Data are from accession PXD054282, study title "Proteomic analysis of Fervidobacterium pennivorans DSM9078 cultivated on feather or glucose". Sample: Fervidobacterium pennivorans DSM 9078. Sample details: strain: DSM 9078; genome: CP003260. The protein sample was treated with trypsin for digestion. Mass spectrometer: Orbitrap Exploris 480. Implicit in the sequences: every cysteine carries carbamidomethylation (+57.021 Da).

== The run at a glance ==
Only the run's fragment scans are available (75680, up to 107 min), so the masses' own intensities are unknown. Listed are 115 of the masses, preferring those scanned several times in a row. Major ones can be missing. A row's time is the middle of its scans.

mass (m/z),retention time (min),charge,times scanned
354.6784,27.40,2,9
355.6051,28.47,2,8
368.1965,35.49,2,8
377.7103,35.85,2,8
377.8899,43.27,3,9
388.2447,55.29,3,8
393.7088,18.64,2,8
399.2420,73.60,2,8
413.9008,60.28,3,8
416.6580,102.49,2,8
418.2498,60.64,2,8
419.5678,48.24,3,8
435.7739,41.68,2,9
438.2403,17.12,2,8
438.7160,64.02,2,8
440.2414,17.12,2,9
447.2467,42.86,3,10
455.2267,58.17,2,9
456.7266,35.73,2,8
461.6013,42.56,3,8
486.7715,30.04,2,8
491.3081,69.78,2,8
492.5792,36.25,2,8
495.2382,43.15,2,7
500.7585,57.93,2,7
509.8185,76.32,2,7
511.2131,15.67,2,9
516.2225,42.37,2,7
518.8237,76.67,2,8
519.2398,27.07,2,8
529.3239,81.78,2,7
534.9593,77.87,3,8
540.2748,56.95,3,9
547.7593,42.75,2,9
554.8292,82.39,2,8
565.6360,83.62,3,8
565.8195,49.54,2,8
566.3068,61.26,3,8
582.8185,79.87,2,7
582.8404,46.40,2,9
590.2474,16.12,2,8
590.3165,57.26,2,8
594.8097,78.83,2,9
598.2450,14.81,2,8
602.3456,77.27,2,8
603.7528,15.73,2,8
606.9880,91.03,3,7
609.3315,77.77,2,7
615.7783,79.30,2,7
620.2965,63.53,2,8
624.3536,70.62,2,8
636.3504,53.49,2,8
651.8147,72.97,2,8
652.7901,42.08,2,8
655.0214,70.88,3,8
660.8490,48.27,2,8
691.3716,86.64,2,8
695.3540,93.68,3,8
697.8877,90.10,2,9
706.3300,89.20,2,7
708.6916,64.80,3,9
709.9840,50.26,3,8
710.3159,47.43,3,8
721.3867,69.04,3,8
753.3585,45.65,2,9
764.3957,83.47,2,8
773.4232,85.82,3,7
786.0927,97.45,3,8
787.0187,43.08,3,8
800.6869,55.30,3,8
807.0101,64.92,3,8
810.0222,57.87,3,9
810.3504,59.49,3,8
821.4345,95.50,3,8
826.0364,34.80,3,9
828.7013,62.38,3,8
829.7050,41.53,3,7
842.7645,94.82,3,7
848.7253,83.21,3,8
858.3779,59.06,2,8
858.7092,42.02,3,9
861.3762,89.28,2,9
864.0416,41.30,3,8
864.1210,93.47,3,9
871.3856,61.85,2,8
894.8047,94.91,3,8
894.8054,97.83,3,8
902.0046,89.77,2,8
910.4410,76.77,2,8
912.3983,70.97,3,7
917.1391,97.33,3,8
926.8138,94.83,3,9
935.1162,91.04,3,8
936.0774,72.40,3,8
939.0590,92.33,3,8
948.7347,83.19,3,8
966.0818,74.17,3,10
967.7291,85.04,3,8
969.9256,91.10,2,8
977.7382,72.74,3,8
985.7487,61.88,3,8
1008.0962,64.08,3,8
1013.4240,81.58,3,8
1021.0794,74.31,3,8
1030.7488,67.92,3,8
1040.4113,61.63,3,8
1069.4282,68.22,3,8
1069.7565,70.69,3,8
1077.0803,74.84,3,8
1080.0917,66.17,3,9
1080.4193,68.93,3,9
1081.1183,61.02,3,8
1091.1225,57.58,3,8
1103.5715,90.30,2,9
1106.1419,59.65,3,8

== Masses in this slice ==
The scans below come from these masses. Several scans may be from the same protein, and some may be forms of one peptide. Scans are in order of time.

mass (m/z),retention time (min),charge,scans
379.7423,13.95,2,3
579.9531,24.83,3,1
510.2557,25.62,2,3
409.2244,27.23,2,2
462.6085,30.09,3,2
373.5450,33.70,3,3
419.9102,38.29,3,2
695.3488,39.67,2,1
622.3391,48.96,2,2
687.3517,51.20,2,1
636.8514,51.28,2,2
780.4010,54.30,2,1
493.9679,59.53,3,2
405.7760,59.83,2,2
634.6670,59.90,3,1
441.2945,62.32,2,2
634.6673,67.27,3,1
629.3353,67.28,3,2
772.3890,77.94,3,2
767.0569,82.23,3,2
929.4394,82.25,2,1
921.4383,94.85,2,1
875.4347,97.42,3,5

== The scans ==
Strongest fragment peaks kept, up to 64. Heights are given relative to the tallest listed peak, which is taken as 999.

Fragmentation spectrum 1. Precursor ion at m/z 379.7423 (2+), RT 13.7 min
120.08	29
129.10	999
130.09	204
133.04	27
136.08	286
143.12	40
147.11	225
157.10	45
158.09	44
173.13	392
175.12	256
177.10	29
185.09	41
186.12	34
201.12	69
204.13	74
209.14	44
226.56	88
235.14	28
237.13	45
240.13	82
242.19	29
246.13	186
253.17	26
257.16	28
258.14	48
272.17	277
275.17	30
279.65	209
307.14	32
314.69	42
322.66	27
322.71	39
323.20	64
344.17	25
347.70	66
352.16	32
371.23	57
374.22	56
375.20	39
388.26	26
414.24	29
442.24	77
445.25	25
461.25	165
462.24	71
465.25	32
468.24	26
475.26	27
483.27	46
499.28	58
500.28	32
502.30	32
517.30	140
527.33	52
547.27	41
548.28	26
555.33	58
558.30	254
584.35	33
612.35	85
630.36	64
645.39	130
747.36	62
Labelled peaks: 129.10 -> y1-H2O, 130.09 -> y1-NH3, 147.11 -> y1, 242.19 -> b2, 314.69 -> y6-NH3²⁺, 323.20 -> y6²⁺, 371.23 -> b3, 388.26 -> y4, 499.28 -> b5, 500.28 -> y5-NH3, 517.30 -> y5, 645.39 -> y6
Putative peptide: LKEAGIK, probability 0.65
Protein: a variant or close relative of Enoyl-(Acyl-carrier-protein) reductase II (Ferpe_0889, H9UBV8), if the peptide is right

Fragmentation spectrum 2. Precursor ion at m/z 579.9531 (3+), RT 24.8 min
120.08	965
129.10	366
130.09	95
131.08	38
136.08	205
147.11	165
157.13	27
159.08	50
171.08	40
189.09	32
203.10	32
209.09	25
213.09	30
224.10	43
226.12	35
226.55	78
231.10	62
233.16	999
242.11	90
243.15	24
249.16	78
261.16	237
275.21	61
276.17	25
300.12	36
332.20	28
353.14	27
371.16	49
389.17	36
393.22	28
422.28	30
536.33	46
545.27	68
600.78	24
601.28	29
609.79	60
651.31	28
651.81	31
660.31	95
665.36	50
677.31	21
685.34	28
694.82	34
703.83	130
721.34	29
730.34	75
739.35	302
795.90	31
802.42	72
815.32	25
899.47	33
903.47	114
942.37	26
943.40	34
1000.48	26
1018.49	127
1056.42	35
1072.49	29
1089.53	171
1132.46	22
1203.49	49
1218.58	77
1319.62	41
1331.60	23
Labelled peaks: 120.08 -> imm. F, 129.10 -> y1-H2O, 130.09 -> y1-NH3, 131.08 -> AS-CO internal, 147.11 -> y1, 159.08 -> AS internal, 171.08 -> ST-H2O internal, 189.09 -> ST internal, 203.10 -> TE-CO internal, 213.09 -> TE-H2O internal, 231.10 -> TE internal, 233.16 -> a2, 261.16 -> b2, 275.21 -> y2, 276.17 -> FK internal, 332.20 -> b3, 389.17 -> ASTE internal, 422.28 -> y3, 545.27 -> y9²⁺, 600.78 -> y10-H2O²⁺, 601.28 -> y10-H2O²⁺ isotope, 609.79 -> y10²⁺, 651.31 -> y11-H2O²⁺, 651.81 -> y11-H2O²⁺ isotope, 660.31 -> y11²⁺, 665.36 -> y5, 694.82 -> y12-H2O²⁺, 703.83 -> y12²⁺, 730.34 -> y13-H2O²⁺, 739.35 -> y13²⁺, 795.90 -> y14²⁺, 802.42 -> y6, 903.47 -> y7, 1000.48 -> y8-H2O, 1018.49 -> y8, 1089.53 -> y9, 1218.58 -> y10, 1319.62 -> y11
Putative peptide: FIASTEADTHENFKK, probability 0.99
Protein: Enoyl-(Acyl-carrier-protein) reductase II (Ferpe_0889, H9UBV8)

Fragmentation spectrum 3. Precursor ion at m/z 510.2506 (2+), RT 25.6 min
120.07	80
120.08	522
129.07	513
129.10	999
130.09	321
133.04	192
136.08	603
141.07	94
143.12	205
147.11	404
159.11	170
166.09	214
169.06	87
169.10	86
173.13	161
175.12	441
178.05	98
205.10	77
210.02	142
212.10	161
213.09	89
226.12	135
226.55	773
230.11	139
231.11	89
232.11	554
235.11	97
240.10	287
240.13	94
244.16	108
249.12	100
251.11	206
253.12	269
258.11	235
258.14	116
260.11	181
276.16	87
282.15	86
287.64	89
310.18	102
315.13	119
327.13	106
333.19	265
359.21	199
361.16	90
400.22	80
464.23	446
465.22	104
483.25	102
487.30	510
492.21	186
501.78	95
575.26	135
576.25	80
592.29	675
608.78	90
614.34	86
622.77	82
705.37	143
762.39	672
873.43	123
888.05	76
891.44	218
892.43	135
Labelled peaks: 129.07 -> b2, 175.12 -> y1, 230.11 -> a3, 240.10 -> b3-H2O, 258.11 -> b3, 287.64 -> y5-H2O²⁺, 315.13 -> b4, 333.19 -> y3, 464.23 -> y4, 575.26 -> y5-NH3, 592.29 -> y5, 705.37 -> y6, 762.39 -> y7, 873.43 -> y8-H2O, 891.44 -> y8
Putative peptide: GAEGIQMGTR, probability 0.99
Protein: Enoyl-(Acyl-carrier-protein) reductase II (Ferpe_0889, H9UBV8)

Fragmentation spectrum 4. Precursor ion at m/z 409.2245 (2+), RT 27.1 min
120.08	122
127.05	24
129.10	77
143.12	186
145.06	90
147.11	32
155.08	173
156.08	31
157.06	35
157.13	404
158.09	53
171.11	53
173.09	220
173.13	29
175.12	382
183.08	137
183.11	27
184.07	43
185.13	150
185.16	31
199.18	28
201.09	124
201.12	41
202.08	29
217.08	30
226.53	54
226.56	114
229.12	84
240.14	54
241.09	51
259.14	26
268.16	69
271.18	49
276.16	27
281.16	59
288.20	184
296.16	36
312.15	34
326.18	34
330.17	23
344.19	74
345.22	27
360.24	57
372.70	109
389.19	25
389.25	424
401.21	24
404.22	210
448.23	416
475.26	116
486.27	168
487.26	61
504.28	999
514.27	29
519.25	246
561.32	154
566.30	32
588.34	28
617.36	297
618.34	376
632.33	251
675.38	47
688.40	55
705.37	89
Labelled peaks: 157.13 -> AI-CO internal, 158.09 -> y1-NH3, 173.09 -> a2, 175.12 -> y1, 183.08 -> b2-H2O, 185.13 -> AI internal, 201.09 -> b2, 201.12 -> ID-CO internal, 217.08 -> DT internal, 229.12 -> ID internal, 271.18 -> y2-NH3, 288.20 -> y2, 296.16 -> b3-H2O, 312.15 -> IDT-H2O internal, 330.17 -> IDT internal, 389.25 -> y3, 401.21 -> AIDT internal, 486.27 -> y4-H2O, 504.28 -> y4, 617.36 -> y5, 688.40 -> y6
Putative peptide: EAIDTIR, probability 0.99
Protein: Enoyl-(Acyl-carrier-protein) reductase II (Ferpe_0889, H9UBV8)

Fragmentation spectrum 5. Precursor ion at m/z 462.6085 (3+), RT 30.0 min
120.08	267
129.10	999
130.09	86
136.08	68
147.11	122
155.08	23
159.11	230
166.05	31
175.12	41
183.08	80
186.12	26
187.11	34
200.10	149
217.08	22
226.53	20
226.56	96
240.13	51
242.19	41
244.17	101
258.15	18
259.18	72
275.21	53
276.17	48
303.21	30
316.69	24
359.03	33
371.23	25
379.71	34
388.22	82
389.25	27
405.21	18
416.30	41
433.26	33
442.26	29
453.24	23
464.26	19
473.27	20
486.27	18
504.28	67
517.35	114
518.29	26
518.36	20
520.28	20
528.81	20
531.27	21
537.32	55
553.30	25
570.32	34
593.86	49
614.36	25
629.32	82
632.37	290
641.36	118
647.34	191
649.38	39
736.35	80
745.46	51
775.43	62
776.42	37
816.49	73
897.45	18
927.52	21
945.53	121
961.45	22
Labelled peaks: 129.10 -> y1-H2O, 130.09 -> y1-NH3, 147.11 -> y1, 183.08 -> b2-NH3, 200.10 -> b2, 259.18 -> y4²⁺, 303.21 -> y2, 316.69 -> y5²⁺, 371.23 -> LKE internal, 416.30 -> y3, 442.26 -> LKEA internal, 464.26 -> y8-H2O²⁺, 473.27 -> y8²⁺, 486.27 -> DTIR internal, 517.35 -> y4, 528.81 -> y9-NH3²⁺, 537.32 -> y9²⁺, 553.30 -> b5-NH3, 570.32 -> b5, 593.86 -> y10²⁺, 614.36 -> y5-H2O, 632.37 -> y5, 641.36 -> b6, 649.38 -> y11-NH3²⁺, 745.46 -> y6, 816.49 -> y7, 927.52 -> y8-H2O, 945.53 -> y8
Putative peptide: AQLKEAIDTIRK, probability 0.99
Protein: Enoyl-(Acyl-carrier-protein) reductase II (Ferpe_0889, H9UBV8)

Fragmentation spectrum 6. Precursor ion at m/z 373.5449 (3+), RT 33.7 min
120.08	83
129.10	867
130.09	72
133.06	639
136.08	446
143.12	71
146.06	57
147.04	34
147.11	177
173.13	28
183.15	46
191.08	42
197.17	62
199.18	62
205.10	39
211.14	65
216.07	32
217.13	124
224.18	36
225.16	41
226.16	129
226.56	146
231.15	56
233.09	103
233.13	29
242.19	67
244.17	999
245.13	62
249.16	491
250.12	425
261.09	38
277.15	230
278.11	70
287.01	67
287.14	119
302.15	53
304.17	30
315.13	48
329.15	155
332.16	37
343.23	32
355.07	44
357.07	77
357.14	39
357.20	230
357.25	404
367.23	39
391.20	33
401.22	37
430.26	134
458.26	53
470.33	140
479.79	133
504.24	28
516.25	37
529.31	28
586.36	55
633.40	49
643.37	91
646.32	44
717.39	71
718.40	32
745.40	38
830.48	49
Labelled peaks: 120.08 -> imm. F, 133.06 -> y1, 224.18 -> b2-H2O, 225.16 -> b2-NH3, 242.19 -> b2, 343.23 -> b3, 458.26 -> b4, 516.25 -> y5-NH3, 586.36 -> b5, 830.48 -> b7
Putative peptide: KLTDKPFGVN, probability 0.90
Protein: Enoyl-(Acyl-carrier-protein) reductase II (Ferpe_0889, H9UBV8)

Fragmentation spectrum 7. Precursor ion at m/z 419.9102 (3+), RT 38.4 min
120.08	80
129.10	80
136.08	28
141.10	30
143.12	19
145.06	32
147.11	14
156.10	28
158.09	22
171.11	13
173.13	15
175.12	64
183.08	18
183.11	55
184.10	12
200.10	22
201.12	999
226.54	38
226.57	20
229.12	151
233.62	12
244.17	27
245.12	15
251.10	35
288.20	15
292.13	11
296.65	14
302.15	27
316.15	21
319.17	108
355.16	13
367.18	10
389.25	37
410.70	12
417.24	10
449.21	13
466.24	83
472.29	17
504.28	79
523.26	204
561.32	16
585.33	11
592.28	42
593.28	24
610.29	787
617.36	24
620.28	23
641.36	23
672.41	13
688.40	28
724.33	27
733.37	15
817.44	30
Compared with scan 5, the neutral mass is about 128.09 Da lighter. Recurring here: that scan's b2 and b6. Moved by the same mass: that scan's y2 to 175.12 (y1 here), y3 to 288.20 (y2 here), y4 to 389.25 (y3 here), y5 to 504.28 (y4 here), y6 to 617.36 (y5 here).
Labelled peaks: 158.09 -> y1-NH3, 175.12 -> y1, 183.08 -> b2-NH3, 200.10 -> b2, 288.20 -> y2, 389.25 -> y3, 504.28 -> y4, 585.33 -> y10-NH3²⁺, 617.36 -> y5, 641.36 -> b6, 688.40 -> y6, 817.44 -> y7
Putative peptide: AQLKEAIDTIR, probability 0.90
Protein: Enoyl-(Acyl-carrier-protein) reductase II (Ferpe_0889, H9UBV8)

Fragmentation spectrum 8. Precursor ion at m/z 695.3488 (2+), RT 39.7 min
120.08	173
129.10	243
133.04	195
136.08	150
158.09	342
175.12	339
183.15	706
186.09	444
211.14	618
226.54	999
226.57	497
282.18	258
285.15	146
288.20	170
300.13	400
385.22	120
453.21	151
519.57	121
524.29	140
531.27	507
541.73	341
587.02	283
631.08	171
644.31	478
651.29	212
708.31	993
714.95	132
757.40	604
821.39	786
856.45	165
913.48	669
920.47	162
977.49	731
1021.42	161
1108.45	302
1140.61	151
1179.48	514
Labelled peaks: 158.09 -> a2, 175.12 -> y1, 186.09 -> b2, 285.15 -> GGLG internal, 300.13 -> b4, 453.21 -> b6-NH3, 644.31 -> y7-CH4SO, 651.29 -> y6, 708.31 -> y7, 821.39 -> y8, 913.48 -> y10-CH4SO, 977.49 -> y10, 1140.61 -> y13-CH4SO
Putative peptide: NAGGLGVIGSGAM(ox)NR, probability 0.99
Protein: Enoyl-(Acyl-carrier-protein) reductase II (Ferpe_0889, H9UBV8)

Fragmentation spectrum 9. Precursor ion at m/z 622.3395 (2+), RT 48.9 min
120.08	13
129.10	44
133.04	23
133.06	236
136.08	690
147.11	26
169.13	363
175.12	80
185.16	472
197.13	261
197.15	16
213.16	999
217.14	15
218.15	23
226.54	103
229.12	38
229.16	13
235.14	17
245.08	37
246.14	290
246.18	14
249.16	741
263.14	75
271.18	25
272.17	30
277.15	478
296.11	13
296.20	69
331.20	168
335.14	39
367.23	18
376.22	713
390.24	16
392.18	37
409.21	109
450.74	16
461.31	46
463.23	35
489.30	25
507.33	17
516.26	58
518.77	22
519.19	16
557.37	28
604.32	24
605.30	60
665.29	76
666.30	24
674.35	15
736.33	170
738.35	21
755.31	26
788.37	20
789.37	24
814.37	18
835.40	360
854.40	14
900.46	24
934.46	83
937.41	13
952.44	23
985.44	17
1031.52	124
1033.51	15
Labelled peaks: 129.10 -> y1-H2O, 147.11 -> y1, 185.16 -> a2, 213.16 -> b2, 218.15 -> y2, 296.20 -> PVV internal, 367.23 -> PVVA internal, 463.23 -> y4, 516.26 -> y10²⁺, 665.29 -> y6, 736.33 -> y7, 835.40 -> y8, 934.46 -> y9, 1031.52 -> y10
Putative peptide: VLPVVASDNMAK, probability 0.99
Protein: Enoyl-(Acyl-carrier-protein) reductase II (Ferpe_0889, H9UBV8)

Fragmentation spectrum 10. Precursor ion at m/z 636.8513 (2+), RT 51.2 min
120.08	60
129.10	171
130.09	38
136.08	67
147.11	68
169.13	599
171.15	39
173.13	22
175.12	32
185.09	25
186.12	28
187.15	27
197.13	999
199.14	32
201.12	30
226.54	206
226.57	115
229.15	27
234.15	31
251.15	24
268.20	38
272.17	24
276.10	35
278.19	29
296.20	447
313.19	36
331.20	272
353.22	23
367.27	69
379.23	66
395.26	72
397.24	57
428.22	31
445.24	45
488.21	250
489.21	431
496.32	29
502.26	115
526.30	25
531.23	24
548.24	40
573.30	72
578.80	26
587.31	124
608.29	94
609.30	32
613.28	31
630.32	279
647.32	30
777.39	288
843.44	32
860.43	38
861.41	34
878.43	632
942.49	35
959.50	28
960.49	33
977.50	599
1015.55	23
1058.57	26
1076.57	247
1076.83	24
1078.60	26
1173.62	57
Labelled peaks: 120.08 -> imm. F, 129.10 -> y1-H2O, 130.09 -> y1-NH3, 147.11 -> y1, 169.13 -> a2, 171.15 -> VV-CO internal, 173.13 -> VT-CO internal, 185.09 -> PS internal, 197.13 -> b2, 199.14 -> VV internal, 201.12 -> VT internal, 234.15 -> y2, 268.20 -> a3, 278.19 -> b3-H2O, 296.20 -> b3, 313.19 -> y3-H2O, 331.20 -> y3, 367.27 -> a4, 395.26 -> b4, 397.24 -> PVVT internal, 428.22 -> y4-NH3, 445.24 -> y4, 496.32 -> b5, 502.26 -> y5, 573.30 -> y6, 578.80 -> y12-NH3²⁺, 587.31 -> y12²⁺, 630.32 -> y7, 777.39 -> y8, 860.43 -> y9-H2O, 861.41 -> y9-NH3, 878.43 -> y9, 942.49 -> b10, 959.50 -> y10-H2O, 977.50 -> y10, 1058.57 -> y11-H2O, 1076.57 -> y11, 1173.62 -> y12
Putative peptide: VPVVTFGAGNPSK, probability 0.99
Protein: Enoyl-(Acyl-carrier-protein) reductase II (Ferpe_0889, H9UBV8)

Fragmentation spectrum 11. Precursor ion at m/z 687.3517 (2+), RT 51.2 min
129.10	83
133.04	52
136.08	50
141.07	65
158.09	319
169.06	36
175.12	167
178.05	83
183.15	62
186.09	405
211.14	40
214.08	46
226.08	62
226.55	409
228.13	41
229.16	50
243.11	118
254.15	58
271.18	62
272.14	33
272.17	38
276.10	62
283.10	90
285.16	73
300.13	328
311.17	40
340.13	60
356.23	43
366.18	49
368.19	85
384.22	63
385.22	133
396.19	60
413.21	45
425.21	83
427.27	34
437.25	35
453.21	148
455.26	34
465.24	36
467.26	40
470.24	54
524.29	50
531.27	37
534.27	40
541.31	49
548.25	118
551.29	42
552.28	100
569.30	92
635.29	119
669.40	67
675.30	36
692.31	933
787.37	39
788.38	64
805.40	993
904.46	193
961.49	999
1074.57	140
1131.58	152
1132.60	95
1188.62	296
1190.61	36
Relative to scan 8, this peptide measures about 15.99 Da lighter. Shared peaks include that scan's b2, b4 and y1. Shifted by that mass: that scan's y6 to 635.29, y7 to 692.31, y8 to 805.40, y10 to 961.49.
Labelled peaks: 158.09 -> a2, 169.06 -> b2-NH3, 175.12 -> y1, 186.09 -> b2, 226.08 -> b3-NH3, 228.13 -> GGL internal, 243.11 -> b3, 272.14 -> y2-NH3, 283.10 -> b4-NH3, 285.16 -> GGLG internal, 300.13 -> b4, 385.22 -> a5, 396.19 -> b5-NH3, 413.21 -> b5, 453.21 -> b6-NH3, 470.24 -> b6, 541.31 -> a7, 548.25 -> y5, 551.29 -> b7-H2O, 552.28 -> b7-NH3, 569.30 -> b7, 635.29 -> y6, 692.31 -> y7, 788.38 -> y8-NH3, 805.40 -> y8, 904.46 -> y9, 961.49 -> y10, 1074.57 -> y11, 1131.58 -> y12, 1188.62 -> y13
Putative peptide: NAGGLGVIGSGAMNR, probability 0.99
Protein: Enoyl-(Acyl-carrier-protein) reductase II (Ferpe_0889, H9UBV8)

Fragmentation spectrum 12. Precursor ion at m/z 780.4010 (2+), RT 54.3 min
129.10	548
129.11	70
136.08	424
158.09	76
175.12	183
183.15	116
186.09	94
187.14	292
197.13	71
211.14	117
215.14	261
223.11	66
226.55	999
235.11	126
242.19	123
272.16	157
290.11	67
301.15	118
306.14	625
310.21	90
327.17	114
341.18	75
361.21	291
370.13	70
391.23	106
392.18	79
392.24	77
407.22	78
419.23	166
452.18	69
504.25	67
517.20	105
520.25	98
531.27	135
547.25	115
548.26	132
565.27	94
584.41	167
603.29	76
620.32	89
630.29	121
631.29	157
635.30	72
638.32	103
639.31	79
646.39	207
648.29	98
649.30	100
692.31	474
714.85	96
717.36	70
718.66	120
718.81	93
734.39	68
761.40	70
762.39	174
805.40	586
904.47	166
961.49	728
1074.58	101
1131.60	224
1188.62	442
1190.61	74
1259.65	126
Relative to scan 11, this peptide measures about 186.10 Da heavier. The peaks in common include scan 11's y6, y7, y8, y9, y10, y11, y12 and y13.
Labelled peaks: 129.11 -> imm. R, 158.09 -> y1-NH3, 175.12 -> y1, 186.09 -> AGG internal, 301.15 -> b3, 548.26 -> y5, 635.30 -> y6, 638.32 -> b8-H2O, 639.31 -> b8-NH3, 692.31 -> y7, 805.40 -> y8, 904.47 -> y9, 961.49 -> y10, 1074.58 -> y11, 1131.60 -> y12, 1188.62 -> y13, 1259.65 -> y14
Putative peptide: VSNAGGLGVIGSGAMNR, probability 0.99
Protein: Enoyl-(Acyl-carrier-protein) reductase II (Ferpe_0889, H9UBV8)

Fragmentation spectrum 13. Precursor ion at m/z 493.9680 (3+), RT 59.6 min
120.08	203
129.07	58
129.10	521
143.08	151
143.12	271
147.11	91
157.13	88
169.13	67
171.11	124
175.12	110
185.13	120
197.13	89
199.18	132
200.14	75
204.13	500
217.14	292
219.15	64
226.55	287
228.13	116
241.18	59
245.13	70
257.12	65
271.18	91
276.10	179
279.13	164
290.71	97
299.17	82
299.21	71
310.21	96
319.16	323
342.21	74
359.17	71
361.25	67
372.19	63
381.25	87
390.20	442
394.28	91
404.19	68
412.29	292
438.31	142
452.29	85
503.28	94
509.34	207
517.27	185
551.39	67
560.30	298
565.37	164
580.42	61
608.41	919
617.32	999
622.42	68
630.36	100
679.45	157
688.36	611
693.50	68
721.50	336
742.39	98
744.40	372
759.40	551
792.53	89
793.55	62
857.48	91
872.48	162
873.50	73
Labelled peaks: 129.07 -> AG internal, 129.10 -> y1-H2O, 143.08 -> AA internal, 143.12 -> a2, 147.11 -> y1, 157.13 -> IA-CO internal, 169.13 -> PV-CO internal, 171.11 -> b2, 185.13 -> IA internal, 197.13 -> PV internal, 204.13 -> y2, 228.13 -> GGI internal, 257.12 -> AAGG internal, 299.17 -> AGGI internal, 299.21 -> b3, 310.21 -> IPV internal, 319.16 -> y3, 361.25 -> b7²⁺, 372.19 -> y4-H2O, 381.25 -> PVIA internal, 390.20 -> y4, 394.28 -> b4-H2O, 412.29 -> b4, 438.31 -> VKIP internal, 452.29 -> b10-NH3²⁺, 503.28 -> y5, 509.34 -> b5, 560.30 -> y6, 580.42 -> a6, 608.41 -> b6, 617.32 -> y7, 688.36 -> y8, 693.50 -> a7, 721.50 -> b7, 759.40 -> y9, 792.53 -> b8, 872.48 -> y10
Putative peptide: AVKIPVIAAGGIADGK, probability 0.99
Protein: Enoyl-(Acyl-carrier-protein) reductase II (Ferpe_0889, H9UBV8)
Probable second peptide in the scan: MLNILNDR, charge 2, m/z 494.77; its peaks: 175.12 -> y1, 245.13 -> b2, 359.17 -> b3, 404.19 -> y3, 517.27 -> y4, 744.40 -> y6, 857.48 -> y7

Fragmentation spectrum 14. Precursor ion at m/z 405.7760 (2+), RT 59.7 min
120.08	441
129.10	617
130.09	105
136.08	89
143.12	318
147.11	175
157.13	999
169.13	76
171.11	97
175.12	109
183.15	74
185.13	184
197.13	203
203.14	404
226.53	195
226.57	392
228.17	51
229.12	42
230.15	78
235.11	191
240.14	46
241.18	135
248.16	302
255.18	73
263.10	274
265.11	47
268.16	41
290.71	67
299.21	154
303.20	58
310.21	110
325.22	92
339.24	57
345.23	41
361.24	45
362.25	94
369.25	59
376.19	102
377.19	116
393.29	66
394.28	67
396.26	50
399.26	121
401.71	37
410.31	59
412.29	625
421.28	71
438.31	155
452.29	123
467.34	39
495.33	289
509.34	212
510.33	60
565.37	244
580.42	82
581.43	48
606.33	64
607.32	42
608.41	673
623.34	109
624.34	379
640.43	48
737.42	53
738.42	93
Against scan 13, this peptide measures about 669.34 Da lighter. The peaks in common include scan 13's b2, b3, b4, b5 and b6. Moved by the same mass: that scan's y10 to 203.14 (y2 here).
Labelled peaks: 143.12 -> a2, 171.11 -> b2, 185.13 -> y2-H2O, 203.14 -> y2, 255.18 -> b5²⁺, 299.21 -> b3, 310.21 -> IPV internal, 339.24 -> KIP internal, 394.28 -> b4-H2O, 399.26 -> y4, 412.29 -> b4, 438.31 -> VKIP internal, 509.34 -> b5, 580.42 -> a6, 608.41 -> b6, 640.43 -> y6
Putative peptide: AVKIPVIA, probability 0.90
Protein: Enoyl-(Acyl-carrier-protein) reductase II (Ferpe_0889, H9UBV8)

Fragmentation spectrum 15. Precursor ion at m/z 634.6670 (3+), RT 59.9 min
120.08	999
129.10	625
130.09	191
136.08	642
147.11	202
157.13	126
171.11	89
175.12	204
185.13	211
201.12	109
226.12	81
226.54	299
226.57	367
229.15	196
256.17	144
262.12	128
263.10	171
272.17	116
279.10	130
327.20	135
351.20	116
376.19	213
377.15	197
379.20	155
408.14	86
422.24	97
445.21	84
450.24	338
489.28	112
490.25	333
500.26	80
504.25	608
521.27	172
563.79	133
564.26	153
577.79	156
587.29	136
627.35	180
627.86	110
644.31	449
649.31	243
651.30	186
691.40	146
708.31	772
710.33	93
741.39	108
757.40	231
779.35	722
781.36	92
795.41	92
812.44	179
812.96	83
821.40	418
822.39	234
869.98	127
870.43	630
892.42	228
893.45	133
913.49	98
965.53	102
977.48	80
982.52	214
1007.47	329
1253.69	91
Compared with scan 8, the neutral mass is about 512.30 Da heavier. Shared peaks include scan 8's y1, y6, y7, y8 and y10. Moved by the same mass: scan 8's b4 to 812.44 (b10 here).
Labelled peaks: 157.13 -> a2, 175.12 -> y1, 185.13 -> b2, 256.17 -> b3, 327.20 -> b4, 500.26 -> y5-CH4SO, 564.26 -> y5, 587.29 -> y6-CH4SO, 627.35 -> b7, 644.31 -> y7-CH4SO, 651.30 -> y6, 708.31 -> y7, 757.40 -> y8-CH4SO, 795.41 -> b10-NH3, 812.44 -> b10, 821.40 -> y8, 913.49 -> y10-CH4SO, 977.48 -> y10, 982.52 -> b12
Putative peptide: LAAAVSNAGGLGVIGSGAM(ox)NR, probability 0.99
Protein: Enoyl-(Acyl-carrier-protein) reductase II (Ferpe_0889, H9UBV8)

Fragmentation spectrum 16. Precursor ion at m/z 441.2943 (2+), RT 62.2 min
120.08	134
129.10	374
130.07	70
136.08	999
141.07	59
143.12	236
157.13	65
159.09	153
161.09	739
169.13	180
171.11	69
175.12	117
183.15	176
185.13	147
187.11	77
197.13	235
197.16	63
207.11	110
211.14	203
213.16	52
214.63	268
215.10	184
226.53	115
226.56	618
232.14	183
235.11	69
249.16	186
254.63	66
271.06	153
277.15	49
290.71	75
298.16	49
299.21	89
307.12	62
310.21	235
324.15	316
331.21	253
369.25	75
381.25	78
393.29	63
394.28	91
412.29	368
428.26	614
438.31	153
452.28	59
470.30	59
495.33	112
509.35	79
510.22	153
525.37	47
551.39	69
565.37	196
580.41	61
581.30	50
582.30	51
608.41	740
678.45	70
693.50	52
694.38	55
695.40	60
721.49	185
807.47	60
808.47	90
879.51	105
Relative to scan 14, this peptide measures about 71.04 Da heavier. The peaks in common include scan 14's b2, b3, b4, b5 and b6. Shifted by that mass: that scan's y4 to 470.30 (y5 here).
Labelled peaks: 143.12 -> a2, 161.09 -> y2, 171.11 -> b2, 299.21 -> b3, 310.21 -> IPV internal, 381.25 -> PVIA internal, 394.28 -> b4-H2O, 412.29 -> b4, 438.31 -> VKIP internal, 470.30 -> y5, 509.35 -> b5, 608.41 -> b6, 693.50 -> a7, 721.49 -> b7
Putative peptide: AVKIPVIAA, probability 0.99
Protein: Enoyl-(Acyl-carrier-protein) reductase II (Ferpe_0889, H9UBV8)

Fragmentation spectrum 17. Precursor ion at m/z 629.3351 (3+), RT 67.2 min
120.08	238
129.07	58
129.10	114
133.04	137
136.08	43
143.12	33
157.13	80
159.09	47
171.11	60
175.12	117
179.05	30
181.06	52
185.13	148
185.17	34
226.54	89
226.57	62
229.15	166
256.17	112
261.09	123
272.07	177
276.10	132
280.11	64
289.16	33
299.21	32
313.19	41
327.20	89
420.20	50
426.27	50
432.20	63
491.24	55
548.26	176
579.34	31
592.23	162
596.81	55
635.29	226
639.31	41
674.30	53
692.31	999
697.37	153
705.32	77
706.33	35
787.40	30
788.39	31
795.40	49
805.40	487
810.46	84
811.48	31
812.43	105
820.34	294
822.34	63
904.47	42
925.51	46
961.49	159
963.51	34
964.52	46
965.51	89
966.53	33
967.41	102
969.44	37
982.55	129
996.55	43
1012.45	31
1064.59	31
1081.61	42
Against scan 15, this peptide measures about 16.00 Da lighter. The peaks in common include that scan's b2, b3, b4, b10 and y1. Shifted by that mass: scan 15's y5 to 548.26, y6 to 635.29, y7 to 692.31, y8 to 805.40, y10 to 961.49.
Labelled peaks: 129.07 -> AG internal, 143.12 -> AV-CO internal, 157.13 -> a2, 171.11 -> AV internal, 175.12 -> y1, 185.13 -> b2, 256.17 -> b3, 289.16 -> y2, 299.21 -> a4, 313.19 -> AAAV internal, 327.20 -> b4, 420.20 -> y3, 426.27 -> b5, 491.24 -> y4, 548.26 -> y5, 635.29 -> y6, 674.30 -> y7-H2O, 692.31 -> y7, 795.40 -> b10-NH3, 805.40 -> y8, 812.43 -> b10, 904.47 -> y9, 925.51 -> b11, 961.49 -> y10, 964.52 -> b12-H2O, 965.51 -> b12-NH3, 1081.61 -> b13
Putative peptide: LAAAVSNAGGLGVIGSGAMNR, probability 0.99
Protein: Enoyl-(Acyl-carrier-protein) reductase II (Ferpe_0889, H9UBV8)

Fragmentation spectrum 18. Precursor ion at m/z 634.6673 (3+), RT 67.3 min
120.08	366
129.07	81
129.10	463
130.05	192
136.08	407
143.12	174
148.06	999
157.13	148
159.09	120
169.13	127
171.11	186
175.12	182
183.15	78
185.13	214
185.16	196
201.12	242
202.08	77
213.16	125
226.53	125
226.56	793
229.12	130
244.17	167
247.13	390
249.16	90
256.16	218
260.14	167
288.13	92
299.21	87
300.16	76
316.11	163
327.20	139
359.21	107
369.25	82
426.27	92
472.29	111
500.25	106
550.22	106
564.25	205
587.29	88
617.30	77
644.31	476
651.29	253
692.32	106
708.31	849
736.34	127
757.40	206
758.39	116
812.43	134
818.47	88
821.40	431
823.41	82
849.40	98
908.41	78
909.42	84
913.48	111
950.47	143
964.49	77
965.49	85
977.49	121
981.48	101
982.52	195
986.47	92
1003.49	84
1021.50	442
Same precursor as scan 15, but 7 min later. The peaks in common include that scan's b10, b12, y1, y5, y6, y7, y8 and y10.
Labelled peaks: 157.13 -> a2, 175.12 -> y1, 185.13 -> b2, 202.08 -> GSG internal, 256.16 -> b3, 299.21 -> a4, 327.20 -> b4, 426.27 -> b5, 564.25 -> y5, 587.29 -> y6-CH4SO, 644.31 -> y7-CH4SO, 651.29 -> y6, 708.31 -> y7, 757.40 -> y8-CH4SO, 812.43 -> b10, 821.40 -> y8, 913.48 -> y10-CH4SO, 965.49 -> b12-NH3, 977.49 -> y10, 982.52 -> b12
Putative peptide: LAAAVSNAGGLGVIGSGAM(ox)NR, probability 0.99
Protein: Enoyl-(Acyl-carrier-protein) reductase II (Ferpe_0889, H9UBV8)

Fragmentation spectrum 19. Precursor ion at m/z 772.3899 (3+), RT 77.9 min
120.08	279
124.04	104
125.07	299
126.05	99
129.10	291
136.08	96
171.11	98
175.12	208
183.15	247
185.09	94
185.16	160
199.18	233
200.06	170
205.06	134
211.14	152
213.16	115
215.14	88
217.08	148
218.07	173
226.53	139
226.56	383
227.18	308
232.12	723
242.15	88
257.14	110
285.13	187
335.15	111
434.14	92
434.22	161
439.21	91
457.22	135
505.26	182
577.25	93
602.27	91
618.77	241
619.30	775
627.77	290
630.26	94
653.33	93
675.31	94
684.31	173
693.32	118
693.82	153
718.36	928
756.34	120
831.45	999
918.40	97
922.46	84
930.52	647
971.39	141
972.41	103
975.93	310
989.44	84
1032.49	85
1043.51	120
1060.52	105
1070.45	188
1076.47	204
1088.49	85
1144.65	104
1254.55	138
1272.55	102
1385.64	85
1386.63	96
Labelled peaks: 171.11 -> IG internal, 175.12 -> y1, 185.16 -> LV-CO internal, 205.06 -> b2, 213.16 -> LV internal, 215.14 -> TL internal, 217.08 -> ES internal, 335.15 -> y2, 434.22 -> y3, 505.26 -> y4, 577.25 -> b12-H2O²⁺, 602.27 -> y5-NH3, 619.30 -> y5, 627.77 -> b13-H2O²⁺, 684.31 -> b14-H2O²⁺, 693.32 -> b14²⁺, 718.36 -> y6, 831.45 -> y7, 930.52 -> y8, 971.39 -> b10, 1070.45 -> b11, 1144.65 -> y10, 1254.55 -> b13-H2O, 1272.55 -> b13, 1385.64 -> b14
Putative peptide: GM(ox)ESGGHIGEVTTLVLVNAVCR, probability 0.99
Protein: Enoyl-(Acyl-carrier-protein) reductase II (Ferpe_0889, H9UBV8)

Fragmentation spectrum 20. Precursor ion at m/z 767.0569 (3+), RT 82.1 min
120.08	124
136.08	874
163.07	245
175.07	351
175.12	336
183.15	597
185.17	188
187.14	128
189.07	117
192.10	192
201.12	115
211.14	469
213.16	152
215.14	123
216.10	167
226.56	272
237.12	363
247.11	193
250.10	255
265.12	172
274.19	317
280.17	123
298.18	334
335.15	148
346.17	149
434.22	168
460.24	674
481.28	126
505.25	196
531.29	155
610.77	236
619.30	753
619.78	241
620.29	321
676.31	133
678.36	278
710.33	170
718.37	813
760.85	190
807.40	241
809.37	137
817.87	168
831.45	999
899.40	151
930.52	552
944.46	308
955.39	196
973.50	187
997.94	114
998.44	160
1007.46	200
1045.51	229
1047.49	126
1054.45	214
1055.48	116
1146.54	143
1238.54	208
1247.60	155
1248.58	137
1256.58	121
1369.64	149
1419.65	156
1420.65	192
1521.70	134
Relative to scan 19, the neutral mass is about 16.00 Da lighter. Recurring here: scan 19's y1, y2, y3, y4, y5, y6, y7 and y8. Shifted by that mass: that scan's b2 to 189.07, b10 to 955.39, b14 to 1369.64.
Labelled peaks: 175.12 -> y1, 189.07 -> b2, 335.15 -> y2, 434.22 -> y3, 505.25 -> y4, 619.30 -> y5, 619.78 -> b13-H2O²⁺, 676.31 -> b14-H2O²⁺, 718.37 -> y6, 831.45 -> y7, 930.52 -> y8, 955.39 -> b10, 1238.54 -> b13-H2O, 1369.64 -> b14
Putative peptide: GMESGGHIGEVTTLVLVNAVCR, probability 0.99
Protein: Enoyl-(Acyl-carrier-protein) reductase II (Ferpe_0889, H9UBV8)

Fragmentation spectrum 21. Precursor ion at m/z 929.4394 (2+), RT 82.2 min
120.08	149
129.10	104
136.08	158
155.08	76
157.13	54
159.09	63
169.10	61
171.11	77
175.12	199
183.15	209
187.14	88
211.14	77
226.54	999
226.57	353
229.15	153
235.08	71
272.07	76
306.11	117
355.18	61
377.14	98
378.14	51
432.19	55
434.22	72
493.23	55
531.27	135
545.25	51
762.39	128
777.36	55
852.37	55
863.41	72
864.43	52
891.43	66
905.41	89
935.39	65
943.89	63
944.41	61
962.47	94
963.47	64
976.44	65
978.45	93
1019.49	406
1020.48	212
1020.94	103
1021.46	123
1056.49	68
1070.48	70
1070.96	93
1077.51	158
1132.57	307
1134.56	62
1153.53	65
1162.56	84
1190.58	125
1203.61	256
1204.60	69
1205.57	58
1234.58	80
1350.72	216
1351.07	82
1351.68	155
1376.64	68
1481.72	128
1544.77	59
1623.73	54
Relative to scan 3, this peptide measures about 838.38 Da heavier. Shared peaks include that scan's y1, y7 and y8.
Labelled peaks: 120.08 -> imm. F, 175.12 -> y1, 235.08 -> b2, 306.11 -> b3, 377.14 -> b4, 762.39 -> y7, 891.43 -> y8, 962.47 -> y9, 1019.49 -> y10, 1132.57 -> y11, 1203.61 -> y12, 1376.64 -> b14-H2O, 1481.72 -> y14
Putative peptide: SM(ox)AAMFALGAEGIQMGTR, probability 0.99
Protein: Enoyl-(Acyl-carrier-protein) reductase II (Ferpe_0889, H9UBV8)

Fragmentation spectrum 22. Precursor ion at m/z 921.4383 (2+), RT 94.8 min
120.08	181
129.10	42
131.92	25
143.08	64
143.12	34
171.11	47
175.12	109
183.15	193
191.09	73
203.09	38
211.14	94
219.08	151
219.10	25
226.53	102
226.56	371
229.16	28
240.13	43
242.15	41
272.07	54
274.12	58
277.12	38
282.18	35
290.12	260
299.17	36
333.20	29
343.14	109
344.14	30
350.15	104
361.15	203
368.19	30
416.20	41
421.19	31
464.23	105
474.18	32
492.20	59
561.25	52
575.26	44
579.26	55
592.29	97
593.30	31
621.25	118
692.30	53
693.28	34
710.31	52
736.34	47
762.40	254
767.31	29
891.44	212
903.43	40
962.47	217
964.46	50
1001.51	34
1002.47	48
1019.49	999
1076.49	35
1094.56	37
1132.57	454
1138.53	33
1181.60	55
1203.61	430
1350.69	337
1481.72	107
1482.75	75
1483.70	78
Relative to scan 21, the neutral mass is about 16.00 Da lighter. The peaks in common include scan 21's y1, y7, y8, y9, y10, y11, y12 and y14. Moved by the same mass: scan 21's b2 to 219.08, b3 to 290.12, b4 to 361.15.
Labelled peaks: 120.08 -> imm. F, 143.08 -> AA internal, 143.12 -> LG-CO internal, 171.11 -> LG internal, 175.12 -> y1, 191.09 -> a2, 203.09 -> MA internal, 219.08 -> b2, 242.15 -> IQ internal, 274.12 -> MAA internal, 290.12 -> b3, 299.17 -> GIQ internal, 343.14 -> b4-H2O, 350.15 -> AMF internal, 361.15 -> b4, 421.19 -> AAMF internal, 464.23 -> y4, 474.18 -> b5-H2O, 492.20 -> b5, 575.26 -> y5-NH3, 592.29 -> y5, 593.30 -> y12-H2O²⁺, 621.25 -> b6-H2O, 710.31 -> b7, 762.40 -> y7, 891.44 -> y8, 962.47 -> y9, 1002.47 -> y10-NH3, 1019.49 -> y10, 1132.57 -> y11, 1203.61 -> y12, 1350.69 -> y13, 1481.72 -> y14
Putative peptide: SMAAMFALGAEGIQMGTR, probability 0.99
Protein: Enoyl-(Acyl-carrier-protein) reductase II (Ferpe_0889, H9UBV8)

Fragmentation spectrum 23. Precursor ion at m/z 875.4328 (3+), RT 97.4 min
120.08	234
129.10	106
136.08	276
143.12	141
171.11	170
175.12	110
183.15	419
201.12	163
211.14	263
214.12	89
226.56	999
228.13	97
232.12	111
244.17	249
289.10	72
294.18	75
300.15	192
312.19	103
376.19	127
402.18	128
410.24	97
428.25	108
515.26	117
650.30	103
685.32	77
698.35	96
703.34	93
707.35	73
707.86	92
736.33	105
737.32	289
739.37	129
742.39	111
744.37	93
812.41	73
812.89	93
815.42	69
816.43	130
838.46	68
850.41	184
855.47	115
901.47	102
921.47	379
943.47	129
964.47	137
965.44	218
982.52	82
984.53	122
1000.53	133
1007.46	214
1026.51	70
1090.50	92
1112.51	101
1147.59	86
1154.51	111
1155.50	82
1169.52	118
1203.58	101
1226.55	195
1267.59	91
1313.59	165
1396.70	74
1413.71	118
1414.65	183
Labelled peaks: 129.10 -> y1-H2O, 136.08 -> imm. Y, 228.13 -> y5-H2O²⁺, 244.17 -> y2, 402.18 -> b3, 515.26 -> b4, 739.37 -> y14²⁺, 742.39 -> b6, 838.46 -> b7-NH3, 855.47 -> b7, 943.47 -> y10-CH4SO, 984.53 -> b8, 1007.46 -> y10, 1090.50 -> y11-CH4SO, 1147.59 -> b9, 1154.51 -> y11, 1203.58 -> y12-CH4SO, 1267.59 -> y12
Putative peptide: ICQLLNIEYPIIM(ox)GGM(ox)SWAGTPK, probability 0.90
Protein: Enoyl-(Acyl-carrier-protein) reductase II (Ferpe_0889, H9UBV8)

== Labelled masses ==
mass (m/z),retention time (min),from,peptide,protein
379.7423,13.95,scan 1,LKEAGIK (uncertain),"a variant or close relative of Enoyl-(Acyl-carrier-protein) reductase II (H9UBV8), if the peptide is right"
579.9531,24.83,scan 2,FIASTEADTHENFKK,Enoyl-(Acyl-carrier-protein) reductase II (H9UBV8)
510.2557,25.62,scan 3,GAEGIQMGTR,Enoyl-(Acyl-carrier-protein) reductase II (H9UBV8)
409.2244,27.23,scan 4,EAIDTIR,Enoyl-(Acyl-carrier-protein) reductase II (H9UBV8)
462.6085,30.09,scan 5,AQLKEAIDTIRK,Enoyl-(Acyl-carrier-protein) reductase II (H9UBV8)
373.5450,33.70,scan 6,KLTDKPFGVN,Enoyl-(Acyl-carrier-protein) reductase II (H9UBV8)
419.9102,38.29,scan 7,AQLKEAIDTIR,Enoyl-(Acyl-carrier-protein) reductase II (H9UBV8)
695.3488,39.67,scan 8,NAGGLGVIGSGAM(ox)NR,Enoyl-(Acyl-carrier-protein) reductase II (H9UBV8)
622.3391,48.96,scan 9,VLPVVASDNMAK,Enoyl-(Acyl-carrier-protein) reductase II (H9UBV8)
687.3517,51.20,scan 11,NAGGLGVIGSGAMNR,Enoyl-(Acyl-carrier-protein) reductase II (H9UBV8)
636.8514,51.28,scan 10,VPVVTFGAGNPSK,Enoyl-(Acyl-carrier-protein) reductase II (H9UBV8)
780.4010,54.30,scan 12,VSNAGGLGVIGSGAMNR,Enoyl-(Acyl-carrier-protein) reductase II (H9UBV8)
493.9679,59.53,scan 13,AVKIPVIAAGGIADGK,Enoyl-(Acyl-carrier-protein) reductase II (H9UBV8)
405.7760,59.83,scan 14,AVKIPVIA,Enoyl-(Acyl-carrier-protein) reductase II (H9UBV8)
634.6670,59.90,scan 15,LAAAVSNAGGLGVIGSGAM(ox)NR,Enoyl-(Acyl-carrier-protein) reductase II (H9UBV8)
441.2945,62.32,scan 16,AVKIPVIAA,Enoyl-(Acyl-carrier-protein) reductase II (H9UBV8)
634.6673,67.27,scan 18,LAAAVSNAGGLGVIGSGAM(ox)NR,Enoyl-(Acyl-carrier-protein) reductase II (H9UBV8)
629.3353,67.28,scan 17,LAAAVSNAGGLGVIGSGAMNR,Enoyl-(Acyl-carrier-protein) reductase II (H9UBV8)
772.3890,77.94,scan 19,GM(ox)ESGGHIGEVTTLVLVNAVCR,Enoyl-(Acyl-carrier-protein) reductase II (H9UBV8)
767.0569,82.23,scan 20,GMESGGHIGEVTTLVLVNAVCR,Enoyl-(Acyl-carrier-protein) reductase II (H9UBV8)
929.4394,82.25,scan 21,SM(ox)AAMFALGAEGIQMGTR,Enoyl-(Acyl-carrier-protein) reductase II (H9UBV8)
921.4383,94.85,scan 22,SMAAMFALGAEGIQMGTR,Enoyl-(Acyl-carrier-protein) reductase II (H9UBV8)
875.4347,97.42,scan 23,ICQLLNIEYPIIM(ox)GGM(ox)SWAGTPK,Enoyl-(Acyl-carrier-protein) reductase II (H9UBV8)

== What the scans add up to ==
- Scans 2, 3, 4, 5, 6, 7, 8, 9, 10, 11, 12, 13, 14, 15, 16, 17, 18, 19, 20, 21, 22 and 23: 17 peptides of Enoyl-(Acyl-carrier-protein) reductase II (Ferpe_0889, H9UBV8). These scans cover residues 9-73, 93-105, 117-128 and 142-212 of its 315 residues. Scan 1 may belong here too.